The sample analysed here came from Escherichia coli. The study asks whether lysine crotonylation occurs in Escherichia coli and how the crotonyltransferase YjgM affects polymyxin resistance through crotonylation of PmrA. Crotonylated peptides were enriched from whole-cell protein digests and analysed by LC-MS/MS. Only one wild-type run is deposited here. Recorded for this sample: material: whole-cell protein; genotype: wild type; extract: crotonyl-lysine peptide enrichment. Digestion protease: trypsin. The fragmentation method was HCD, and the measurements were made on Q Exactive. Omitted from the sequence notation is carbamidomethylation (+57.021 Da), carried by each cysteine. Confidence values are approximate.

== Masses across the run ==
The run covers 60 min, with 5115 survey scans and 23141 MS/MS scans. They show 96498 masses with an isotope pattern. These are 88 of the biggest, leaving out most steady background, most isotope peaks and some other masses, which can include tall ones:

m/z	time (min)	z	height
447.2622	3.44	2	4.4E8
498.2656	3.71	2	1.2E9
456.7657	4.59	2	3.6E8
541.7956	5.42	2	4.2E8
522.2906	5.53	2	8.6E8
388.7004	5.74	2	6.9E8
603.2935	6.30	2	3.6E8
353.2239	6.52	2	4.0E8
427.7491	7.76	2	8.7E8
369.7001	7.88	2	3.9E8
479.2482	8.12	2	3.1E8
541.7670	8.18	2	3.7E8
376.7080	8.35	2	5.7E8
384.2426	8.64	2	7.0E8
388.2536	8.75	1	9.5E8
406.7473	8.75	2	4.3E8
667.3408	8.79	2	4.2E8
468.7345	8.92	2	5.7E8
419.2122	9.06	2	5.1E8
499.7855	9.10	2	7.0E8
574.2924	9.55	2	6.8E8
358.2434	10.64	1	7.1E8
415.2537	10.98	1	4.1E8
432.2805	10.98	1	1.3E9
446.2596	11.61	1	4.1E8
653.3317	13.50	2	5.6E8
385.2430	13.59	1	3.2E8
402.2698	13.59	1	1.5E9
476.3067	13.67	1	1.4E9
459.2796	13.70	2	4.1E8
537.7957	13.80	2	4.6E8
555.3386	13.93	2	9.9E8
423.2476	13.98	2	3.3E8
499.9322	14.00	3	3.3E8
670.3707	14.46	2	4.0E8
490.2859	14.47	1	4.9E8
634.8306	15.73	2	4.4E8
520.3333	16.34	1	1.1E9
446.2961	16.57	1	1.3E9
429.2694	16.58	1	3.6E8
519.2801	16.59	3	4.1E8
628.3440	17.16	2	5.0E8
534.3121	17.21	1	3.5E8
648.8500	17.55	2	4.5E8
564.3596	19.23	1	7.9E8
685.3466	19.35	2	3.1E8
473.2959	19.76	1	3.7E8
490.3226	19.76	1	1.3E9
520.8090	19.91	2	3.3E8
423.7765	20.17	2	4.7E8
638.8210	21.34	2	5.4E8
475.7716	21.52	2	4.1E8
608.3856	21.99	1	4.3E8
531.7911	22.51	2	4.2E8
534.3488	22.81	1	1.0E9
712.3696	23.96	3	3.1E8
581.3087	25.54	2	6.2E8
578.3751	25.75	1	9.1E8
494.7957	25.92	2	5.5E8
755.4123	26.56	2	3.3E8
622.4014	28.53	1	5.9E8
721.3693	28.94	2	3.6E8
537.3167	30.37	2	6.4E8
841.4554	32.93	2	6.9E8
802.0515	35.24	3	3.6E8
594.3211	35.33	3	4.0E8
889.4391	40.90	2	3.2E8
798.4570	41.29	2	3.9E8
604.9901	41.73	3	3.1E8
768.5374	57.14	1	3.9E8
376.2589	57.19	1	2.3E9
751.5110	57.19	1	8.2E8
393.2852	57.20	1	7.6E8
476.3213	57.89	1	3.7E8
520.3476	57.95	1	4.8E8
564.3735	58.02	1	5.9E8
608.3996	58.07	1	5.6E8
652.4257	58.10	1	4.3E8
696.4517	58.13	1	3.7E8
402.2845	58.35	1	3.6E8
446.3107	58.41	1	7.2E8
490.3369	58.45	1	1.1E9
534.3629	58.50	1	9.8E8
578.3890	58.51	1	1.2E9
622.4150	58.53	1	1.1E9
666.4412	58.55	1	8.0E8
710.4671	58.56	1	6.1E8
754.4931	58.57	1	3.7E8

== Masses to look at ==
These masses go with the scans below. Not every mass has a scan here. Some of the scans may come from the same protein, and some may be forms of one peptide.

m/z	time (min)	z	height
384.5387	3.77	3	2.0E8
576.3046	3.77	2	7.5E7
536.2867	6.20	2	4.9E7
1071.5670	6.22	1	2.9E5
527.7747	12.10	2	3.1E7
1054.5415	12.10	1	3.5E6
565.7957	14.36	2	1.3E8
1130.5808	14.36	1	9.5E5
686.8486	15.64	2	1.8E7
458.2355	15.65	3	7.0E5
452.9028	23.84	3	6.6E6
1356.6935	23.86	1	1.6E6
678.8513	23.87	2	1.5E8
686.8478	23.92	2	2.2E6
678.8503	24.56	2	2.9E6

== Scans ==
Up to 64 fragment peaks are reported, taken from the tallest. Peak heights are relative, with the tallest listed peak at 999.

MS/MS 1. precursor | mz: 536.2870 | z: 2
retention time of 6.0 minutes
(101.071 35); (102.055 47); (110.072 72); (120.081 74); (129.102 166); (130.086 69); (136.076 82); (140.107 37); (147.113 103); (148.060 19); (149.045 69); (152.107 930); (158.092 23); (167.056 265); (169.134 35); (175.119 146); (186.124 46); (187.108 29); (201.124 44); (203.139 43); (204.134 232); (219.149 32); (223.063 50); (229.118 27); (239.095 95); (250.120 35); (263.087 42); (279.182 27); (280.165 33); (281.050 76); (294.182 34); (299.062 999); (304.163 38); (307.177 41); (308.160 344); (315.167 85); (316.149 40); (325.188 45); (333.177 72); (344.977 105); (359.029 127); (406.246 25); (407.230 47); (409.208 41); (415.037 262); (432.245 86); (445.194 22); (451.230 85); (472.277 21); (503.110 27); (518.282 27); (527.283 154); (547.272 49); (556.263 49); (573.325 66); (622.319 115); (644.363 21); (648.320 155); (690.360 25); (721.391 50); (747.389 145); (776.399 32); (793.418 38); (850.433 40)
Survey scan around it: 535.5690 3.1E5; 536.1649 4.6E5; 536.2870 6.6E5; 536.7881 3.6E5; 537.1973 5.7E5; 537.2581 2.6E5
Annotation: 147.113: y1 | 204.134: y2 | 333.177: y3 | 432.245: y4 | 547.272: y5 | 648.320: y6 | 747.389: y7 | 325.188: b2 | 129.102: y1-H2O | 130.086: y1-NH3 | 186.124: y2-H2O | 187.108: y2-NH3 | 315.167: y3-H2O | 316.149: y3-NH3 | 307.177: b2-H2O | 308.160: b2-NH3 | 406.246: b3-H2O | 407.230: b3-NH3 | 622.319: b5-H2O | 721.391: b6-H2O | 850.433: b7-H2O | 101.071: a1 | 527.283: p-H2O++ | 445.194: internal TDVE | 102.055: imm E
Best candidate: QK(+68.03)VTDVEGK 0.99
Source protein: Elongation factor G (fusA, P0A6N0)

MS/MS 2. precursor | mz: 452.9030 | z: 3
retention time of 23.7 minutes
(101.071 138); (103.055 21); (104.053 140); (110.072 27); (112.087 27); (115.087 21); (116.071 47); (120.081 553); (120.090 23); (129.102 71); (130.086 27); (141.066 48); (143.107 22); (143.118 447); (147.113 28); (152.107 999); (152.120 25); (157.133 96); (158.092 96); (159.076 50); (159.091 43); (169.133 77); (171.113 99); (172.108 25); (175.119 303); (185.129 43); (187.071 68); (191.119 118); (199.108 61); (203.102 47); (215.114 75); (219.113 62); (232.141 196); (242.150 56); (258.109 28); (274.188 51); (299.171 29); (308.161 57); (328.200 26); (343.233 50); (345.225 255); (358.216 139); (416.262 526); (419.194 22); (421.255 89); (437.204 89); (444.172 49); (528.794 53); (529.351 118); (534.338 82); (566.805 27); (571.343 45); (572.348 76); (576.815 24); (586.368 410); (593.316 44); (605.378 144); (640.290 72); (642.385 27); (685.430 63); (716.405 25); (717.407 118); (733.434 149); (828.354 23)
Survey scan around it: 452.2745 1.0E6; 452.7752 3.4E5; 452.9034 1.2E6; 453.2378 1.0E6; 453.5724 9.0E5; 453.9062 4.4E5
Annotation: 175.119: y1 | 232.141: y2 | 345.225: y3 | 416.262: y4 | 529.351: y5 | 586.368: y6 | 717.407: y7 | 187.071: b2 | 444.172: b4 | 640.290: b5 | 828.354: b7 | 158.092: y1-NH3 | 215.114: y2-NH3 | 328.200: y3-NH3 | 576.815: y10-H2O++ | 159.076: a2 | 242.150: internal GLA | 101.071: imm Q | 104.053: imm M | 112.087: imm R-NH3
Best candidate: ADQEK(+68.03)MGLALGR 0.99
Source protein: Elongation factor G (fusA, P0A6N0)

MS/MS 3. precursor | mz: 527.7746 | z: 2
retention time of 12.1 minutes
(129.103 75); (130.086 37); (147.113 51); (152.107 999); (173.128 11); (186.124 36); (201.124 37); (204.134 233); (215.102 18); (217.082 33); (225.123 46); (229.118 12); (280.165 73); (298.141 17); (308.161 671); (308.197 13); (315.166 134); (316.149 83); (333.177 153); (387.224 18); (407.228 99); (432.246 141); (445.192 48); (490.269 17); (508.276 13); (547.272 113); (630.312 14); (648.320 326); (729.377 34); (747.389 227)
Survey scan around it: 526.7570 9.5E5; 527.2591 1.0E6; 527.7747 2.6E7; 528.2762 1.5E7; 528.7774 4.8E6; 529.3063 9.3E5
Compared with scan 1, the neutral mass is about 17.02 Da lighter. The peaks in common include scan 1's y1, y2, y3, y4, y5, y6 and y7. Moved by the same mass: that scan's b2 to 308.161.
Annotation: 147.113: y1 | 204.134: y2 | 333.177: y3 | 432.246: y4 | 547.272: y5 | 648.320: y6 | 747.389: y7 | 308.161: b2 | 407.228: b3 | 508.276: b4 | 129.103: y1-H2O | 130.086: y1-NH3 | 186.124: y2-H2O | 315.166: y3-H2O | 316.149: y3-NH3 | 630.312: y6-H2O | 729.377: y7-H2O | 490.269: b4-H2O | 280.165: a2 | 173.128: internal VT-CO | 201.124: internal VT | 215.102: internal DV | 217.082: internal TD | 229.118: internal VE | 445.192: internal TDVE
Best candidate: (-17.03)-QK(+68.03)VTDVEGK 0.99
Source protein: Elongation factor G (fusA, P0A6N0)

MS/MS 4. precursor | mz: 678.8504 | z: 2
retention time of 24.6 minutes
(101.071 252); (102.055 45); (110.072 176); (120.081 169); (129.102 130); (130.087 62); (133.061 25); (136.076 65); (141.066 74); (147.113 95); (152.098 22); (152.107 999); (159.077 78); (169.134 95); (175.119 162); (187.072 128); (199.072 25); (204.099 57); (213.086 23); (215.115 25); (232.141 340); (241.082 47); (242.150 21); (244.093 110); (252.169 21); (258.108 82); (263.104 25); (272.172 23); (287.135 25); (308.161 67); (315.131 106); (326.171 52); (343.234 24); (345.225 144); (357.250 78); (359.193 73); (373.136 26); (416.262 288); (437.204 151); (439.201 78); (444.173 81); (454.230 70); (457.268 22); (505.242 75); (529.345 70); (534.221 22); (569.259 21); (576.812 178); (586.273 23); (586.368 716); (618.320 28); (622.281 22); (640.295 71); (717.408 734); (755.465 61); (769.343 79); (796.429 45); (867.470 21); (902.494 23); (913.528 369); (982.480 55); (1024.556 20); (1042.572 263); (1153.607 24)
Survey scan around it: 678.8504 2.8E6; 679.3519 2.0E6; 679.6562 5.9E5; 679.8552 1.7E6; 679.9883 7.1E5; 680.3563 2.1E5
The same neutral mass as scan 2, in a different charge state. Shared peaks include that scan's b5, y1, y2, y3, y4, y5, y6 and y7.
Annotation: 175.119: y1 | 232.141: y2 | 345.225: y3 | 416.262: y4 | 529.345: y5 | 586.368: y6 | 717.408: y7 | 913.528: y8 | 457.268: y8++ | 1042.572: y9 | 187.072: b2 | 315.131: b3 | 444.173: b4 | 640.295: b5 | 215.115: y2-NH3 | 1024.556: y9-H2O | 1153.607: y10-NH3 | 576.812: y10-H2O++ | 622.281: b5-H2O | 159.077: a2 | 287.135: a3 | 242.150: internal GLA | 244.093: internal DQ | 258.108: internal QE | 308.161: internal EK(+68.03)-H2O | 326.171: internal EK(+68.03) | 373.136: internal DQE | 454.230: internal QEK(+68.03) | 569.259: internal DQEK(+68.03) | 101.071: imm Q | 102.055: imm E
Best candidate: ADQEK(+68.03)MGLALGR 0.99
Source protein: Elongation factor G (fusA, P0A6N0)

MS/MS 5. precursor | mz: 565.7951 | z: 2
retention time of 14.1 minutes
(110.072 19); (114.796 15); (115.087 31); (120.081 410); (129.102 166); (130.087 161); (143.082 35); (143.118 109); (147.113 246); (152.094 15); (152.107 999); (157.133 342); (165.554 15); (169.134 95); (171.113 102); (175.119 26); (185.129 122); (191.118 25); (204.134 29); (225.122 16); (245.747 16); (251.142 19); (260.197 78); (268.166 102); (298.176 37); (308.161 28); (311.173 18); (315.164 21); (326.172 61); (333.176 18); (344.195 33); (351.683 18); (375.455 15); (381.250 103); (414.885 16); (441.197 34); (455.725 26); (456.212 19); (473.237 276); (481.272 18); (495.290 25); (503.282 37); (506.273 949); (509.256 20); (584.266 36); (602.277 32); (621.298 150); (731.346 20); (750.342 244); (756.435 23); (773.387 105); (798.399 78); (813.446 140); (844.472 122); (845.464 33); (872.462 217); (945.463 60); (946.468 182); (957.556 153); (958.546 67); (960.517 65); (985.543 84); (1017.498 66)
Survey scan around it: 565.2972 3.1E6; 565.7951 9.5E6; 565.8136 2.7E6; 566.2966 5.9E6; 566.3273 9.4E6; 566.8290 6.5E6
Annotation: 175.119: y1 | 506.273: y4 | 621.298: y5 | 750.342: y6 | 946.468: y7 | 1017.498: y8 | 509.256: y8++ | 185.129: b2 | 381.250: b3 | 157.133: a2 | 441.197: internal K(+68.03)ED | 120.081: imm F
Best candidate: LAK(+68.03)EDPSFR 0.99
Source protein: Elongation factor G (fusA, P0A6N0)

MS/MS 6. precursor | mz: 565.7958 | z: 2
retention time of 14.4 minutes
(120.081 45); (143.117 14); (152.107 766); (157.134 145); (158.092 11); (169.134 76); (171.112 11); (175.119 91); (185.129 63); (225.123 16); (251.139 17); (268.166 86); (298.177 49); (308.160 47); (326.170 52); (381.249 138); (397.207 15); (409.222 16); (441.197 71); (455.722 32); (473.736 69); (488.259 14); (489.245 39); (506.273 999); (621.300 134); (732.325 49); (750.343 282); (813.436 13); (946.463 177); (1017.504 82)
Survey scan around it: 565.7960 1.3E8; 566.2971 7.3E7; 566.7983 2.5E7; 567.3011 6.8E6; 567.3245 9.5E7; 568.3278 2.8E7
Same precursor as scan 5 and at about the same time. Recurring here: that scan's b2, b3, y1, y4, y5, y6, y7 and y8.
Annotation: 175.119: y1 | 409.222: y3 | 506.273: y4 | 621.300: y5 | 750.343: y6 | 946.463: y7 | 473.736: y7++ | 1017.504: y8 | 185.129: b2 | 381.249: b3 | 158.092: y1-NH3 | 488.259: y4-H2O | 489.245: y4-NH3 | 732.325: y6-H2O | 157.134: a2 | 268.166: internal AK(+68.03) | 298.177: internal K(+68.03)E-CO | 308.160: internal K(+68.03)E-H2O | 326.170: internal K(+68.03)E | 397.207: internal AK(+68.03)E | 441.197: internal K(+68.03)ED | 120.081: imm F
Best candidate: LAK(+68.03)EDPSFR 0.99
Source protein: Elongation factor G (fusA, P0A6N0)

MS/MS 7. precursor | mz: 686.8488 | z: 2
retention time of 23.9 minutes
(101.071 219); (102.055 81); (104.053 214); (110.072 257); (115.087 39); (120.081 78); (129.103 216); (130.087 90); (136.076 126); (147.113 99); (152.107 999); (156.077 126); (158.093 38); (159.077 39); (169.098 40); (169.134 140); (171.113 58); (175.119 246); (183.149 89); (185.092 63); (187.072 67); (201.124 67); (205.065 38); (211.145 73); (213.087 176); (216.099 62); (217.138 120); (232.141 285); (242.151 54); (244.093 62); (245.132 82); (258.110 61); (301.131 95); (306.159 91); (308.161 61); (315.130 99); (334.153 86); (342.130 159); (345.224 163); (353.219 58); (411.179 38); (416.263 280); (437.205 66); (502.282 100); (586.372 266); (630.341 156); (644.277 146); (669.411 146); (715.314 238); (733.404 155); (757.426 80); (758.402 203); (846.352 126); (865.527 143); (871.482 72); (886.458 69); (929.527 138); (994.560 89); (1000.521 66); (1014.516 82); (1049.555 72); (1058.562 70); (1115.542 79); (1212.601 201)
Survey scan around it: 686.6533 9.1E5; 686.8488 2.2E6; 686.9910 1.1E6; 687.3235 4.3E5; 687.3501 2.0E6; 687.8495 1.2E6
Compared with scan 2, the neutral mass is about 16.00 Da heavier. The peaks in common include that scan's b2, y1, y2, y3, y4 and y6. Moved by the same mass: scan 2's y7 to 733.404.
Annotation: 175.119: y1 | 232.141: y2 | 345.224: y3 | 416.263: y4 | 586.372: y6 | 733.404: y7 | 929.527: y8 | 1058.562: y9 | 187.072: b2 | 315.130: b3 | 158.093: y1-NH3 | 865.527: y8-CH4SO | 159.077: a2 | 242.151: internal GLA | 101.071: imm Q | 102.055: imm E | 104.053: imm M
Best candidate: ADQEK(+68.03)M(+15.99)GLALGR 0.99
Source protein: Elongation factor G (fusA, P0A6N0)

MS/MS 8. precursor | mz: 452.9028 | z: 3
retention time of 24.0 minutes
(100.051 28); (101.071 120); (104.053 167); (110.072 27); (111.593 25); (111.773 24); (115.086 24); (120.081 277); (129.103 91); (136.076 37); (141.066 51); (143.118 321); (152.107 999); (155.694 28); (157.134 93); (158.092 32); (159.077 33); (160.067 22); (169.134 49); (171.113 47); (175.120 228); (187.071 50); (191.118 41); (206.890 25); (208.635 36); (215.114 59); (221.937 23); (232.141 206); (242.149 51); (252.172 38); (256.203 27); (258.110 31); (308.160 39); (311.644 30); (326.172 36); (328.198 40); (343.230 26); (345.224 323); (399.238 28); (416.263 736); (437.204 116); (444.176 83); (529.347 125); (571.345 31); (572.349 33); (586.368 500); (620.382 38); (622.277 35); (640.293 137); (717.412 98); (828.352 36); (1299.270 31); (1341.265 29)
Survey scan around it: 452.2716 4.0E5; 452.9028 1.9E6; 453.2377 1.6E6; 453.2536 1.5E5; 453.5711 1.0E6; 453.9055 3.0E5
Same neutral mass as scan 4, in a different charge state. Recurring here: that scan's b5, y1, y2, y3, y4, y5, y6 and y7.
Annotation: 175.120: y1 | 232.141: y2 | 345.224: y3 | 416.263: y4 | 208.635: y4++ | 529.347: y5 | 586.368: y6 | 717.412: y7 | 187.071: b2 | 444.176: b4 | 640.293: b5 | 828.352: b7 | 158.092: y1-NH3 | 215.114: y2-NH3 | 328.198: y3-NH3 | 399.238: y4-NH3 | 622.277: b5-H2O | 311.644: b5-H2O++ | 159.077: a2 | 143.118: internal GL-CO | 171.113: internal GL | 242.149: internal GLA | 258.110: internal QE | 308.160: internal EK(+68.03)-H2O | 326.172: internal EK(+68.03) | 101.071: imm Q | 104.053: imm M
Best candidate: ADQEK(+68.03)MGLALGR 0.99
Source protein: Elongation factor G (fusA, P0A6N0)

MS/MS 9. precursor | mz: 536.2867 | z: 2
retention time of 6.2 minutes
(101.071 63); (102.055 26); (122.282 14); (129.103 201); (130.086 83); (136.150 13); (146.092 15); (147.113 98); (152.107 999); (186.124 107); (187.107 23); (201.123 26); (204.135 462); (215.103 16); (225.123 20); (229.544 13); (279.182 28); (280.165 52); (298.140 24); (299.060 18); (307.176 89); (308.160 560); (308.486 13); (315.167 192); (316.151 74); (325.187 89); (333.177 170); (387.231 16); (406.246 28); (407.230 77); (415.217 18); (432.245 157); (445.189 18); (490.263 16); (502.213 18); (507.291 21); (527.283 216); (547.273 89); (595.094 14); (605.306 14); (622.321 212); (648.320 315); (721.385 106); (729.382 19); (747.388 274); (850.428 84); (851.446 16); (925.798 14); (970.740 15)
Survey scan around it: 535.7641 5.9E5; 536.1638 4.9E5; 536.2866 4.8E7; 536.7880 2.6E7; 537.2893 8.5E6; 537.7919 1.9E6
The same precursor as scan 1 and at about the same time. Recurring here: that scan's b2, y1, y2, y3, y4, y5, y6 and y7.
Annotation: 147.113: y1 | 204.135: y2 | 333.177: y3 | 432.245: y4 | 547.273: y5 | 648.320: y6 | 747.388: y7 | 325.187: b2 | 129.103: y1-H2O | 130.086: y1-NH3 | 186.124: y2-H2O | 187.107: y2-NH3 | 315.167: y3-H2O | 316.151: y3-NH3 | 415.217: y4-NH3 | 729.382: y7-H2O | 307.176: b2-H2O | 308.160: b2-NH3 | 406.246: b3-H2O | 407.230: b3-NH3 | 507.291: b4-H2O | 622.321: b5-H2O | 721.385: b6-H2O | 850.428: b7-H2O | 101.071: a1 | 527.283: p-H2O++ | 201.123: internal VT | 215.103: internal DV | 102.055: imm E
Best candidate: QK(+68.03)VTDVEGK 0.99
Source protein: Elongation factor G (fusA, P0A6N0)

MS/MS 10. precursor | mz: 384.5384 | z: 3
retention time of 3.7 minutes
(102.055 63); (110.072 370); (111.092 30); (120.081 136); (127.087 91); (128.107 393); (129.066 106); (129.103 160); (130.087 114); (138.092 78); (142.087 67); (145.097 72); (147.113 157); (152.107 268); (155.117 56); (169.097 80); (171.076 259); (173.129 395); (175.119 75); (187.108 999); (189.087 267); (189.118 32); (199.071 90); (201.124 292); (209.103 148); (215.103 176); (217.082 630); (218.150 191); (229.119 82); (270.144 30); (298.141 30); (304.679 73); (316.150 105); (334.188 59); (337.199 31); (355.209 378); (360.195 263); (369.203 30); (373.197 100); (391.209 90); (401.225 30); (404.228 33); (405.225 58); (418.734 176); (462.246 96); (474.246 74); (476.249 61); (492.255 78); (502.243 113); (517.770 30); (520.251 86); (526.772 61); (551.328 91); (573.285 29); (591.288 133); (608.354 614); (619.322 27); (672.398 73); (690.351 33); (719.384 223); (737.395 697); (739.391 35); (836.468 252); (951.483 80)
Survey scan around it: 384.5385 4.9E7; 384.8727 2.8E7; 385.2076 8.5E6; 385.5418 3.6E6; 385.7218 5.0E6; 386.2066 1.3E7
Annotation: 147.113: y1 | 218.150: y2 | 355.209: y3 | 551.328: y4 | 608.354: y5 | 304.679: y5++ | 737.395: y6 | 369.203: y6++ | 836.468: y7 | 418.734: y7++ | 951.483: y8 | 476.249: y8++ | 526.772: y9++ | 201.124: b2 | 316.150: b3 | 129.103: y1-H2O | 130.087: y1-NH3 | 337.199: y3-H2O | 719.384: y6-H2O | 360.195: y6-H2O++ | 517.770: y9-H2O++ | 298.141: b3-H2O | 173.129: a2 | 187.108: internal DV-CO | 189.087: internal TD-CO | 199.071: internal TD-H2O | 209.103: internal HA | 215.103: internal DV | 217.082: internal TD | 229.119: internal VE | 334.188: internal K(+68.03)H | 391.209: internal GK(+68.03)H | 405.225: internal K(+68.03)HA | 462.246: internal GK(+68.03)HA | 520.251: internal EGK(+68.03)H | 102.055: imm E | 110.072: imm H
Best candidate: VTDVEGK(+68.03)HAK 0.99
Source protein: Elongation factor G (fusA, P0A6N0)

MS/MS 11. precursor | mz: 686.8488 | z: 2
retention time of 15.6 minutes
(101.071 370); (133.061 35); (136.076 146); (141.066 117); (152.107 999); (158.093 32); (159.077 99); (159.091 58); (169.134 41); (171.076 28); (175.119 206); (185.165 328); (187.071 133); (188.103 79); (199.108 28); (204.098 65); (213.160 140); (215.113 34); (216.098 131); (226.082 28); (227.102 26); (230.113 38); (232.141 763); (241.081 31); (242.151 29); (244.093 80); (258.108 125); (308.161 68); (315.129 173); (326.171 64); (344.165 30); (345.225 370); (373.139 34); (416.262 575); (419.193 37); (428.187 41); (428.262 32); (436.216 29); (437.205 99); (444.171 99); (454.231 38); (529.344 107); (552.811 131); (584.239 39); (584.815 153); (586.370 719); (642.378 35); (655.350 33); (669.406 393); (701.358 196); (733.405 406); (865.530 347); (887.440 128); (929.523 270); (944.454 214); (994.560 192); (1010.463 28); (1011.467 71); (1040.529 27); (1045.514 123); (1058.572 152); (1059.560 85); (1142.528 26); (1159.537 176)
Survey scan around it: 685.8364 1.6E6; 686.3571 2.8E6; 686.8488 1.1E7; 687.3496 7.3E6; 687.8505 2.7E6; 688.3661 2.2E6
Same precursor as scan 7, but 8 min earlier. The peaks in common include that scan's y1, y2, y3, y4, y6, y7, y8 and y9.
Annotation: 175.119: y1 | 232.141: y2 | 345.225: y3 | 416.262: y4 | 529.344: y5 | 586.370: y6 | 733.405: y7 | 929.523: y8 | 1058.572: y9 | 187.071: b2 | 315.129: b3 | 444.171: b4 | 158.093: y1-NH3 | 215.113: y2-NH3 | 669.406: y7-CH4SO | 865.530: y8-CH4SO | 584.815: y10-H2O++ | 1010.463: b9-H2O | 159.077: a2 | 216.098: internal DQ-CO | 230.113: internal QE-CO | 242.151: internal GLA | 244.093: internal DQ | 258.108: internal QE | 308.161: internal EK(+68.03)-H2O | 326.171: internal EK(+68.03) | 344.165: internal K(+68.03)M(+15.99) | 454.231: internal QEK(+68.03) | 101.071: imm Q
Best candidate: ADQEK(+68.03)M(+15.99)GLALGR 0.99
Source protein: Elongation factor G (fusA, P0A6N0)

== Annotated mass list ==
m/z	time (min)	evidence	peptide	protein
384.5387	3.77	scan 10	VTDVEGK(+68.03)HAK	fusA
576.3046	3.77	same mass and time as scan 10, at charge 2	VTDVEGK(+68.03)HAK	fusA
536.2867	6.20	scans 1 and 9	QK(+68.03)VTDVEGK	fusA
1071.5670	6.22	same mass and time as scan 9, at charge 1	QK(+68.03)VTDVEGK	fusA
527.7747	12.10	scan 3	(-17.03)-QK(+68.03)VTDVEGK	fusA
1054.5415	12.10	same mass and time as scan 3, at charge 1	(-17.03)-QK(+68.03)VTDVEGK	fusA
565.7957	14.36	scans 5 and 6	LAK(+68.03)EDPSFR	fusA
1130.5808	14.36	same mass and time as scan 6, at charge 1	LAK(+68.03)EDPSFR	fusA
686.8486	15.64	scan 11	ADQEK(+68.03)M(+15.99)GLALGR	fusA
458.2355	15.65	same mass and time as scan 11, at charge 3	ADQEK(+68.03)M(+15.99)GLALGR	fusA
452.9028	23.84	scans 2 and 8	ADQEK(+68.03)MGLALGR	fusA
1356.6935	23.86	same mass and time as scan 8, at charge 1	ADQEK(+68.03)MGLALGR	fusA
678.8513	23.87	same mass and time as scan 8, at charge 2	ADQEK(+68.03)MGLALGR	fusA
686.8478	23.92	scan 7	ADQEK(+68.03)M(+15.99)GLALGR	fusA
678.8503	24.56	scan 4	ADQEK(+68.03)MGLALGR	fusA

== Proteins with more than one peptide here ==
- Scans 1, 2, 3, 4, 5, 6, 7, 8, 9, 10 and 11: 4 peptides of Elongation factor G (fusA, P0A6N0). These scans cover residues 426-446 and 496-507 of its 704 residues.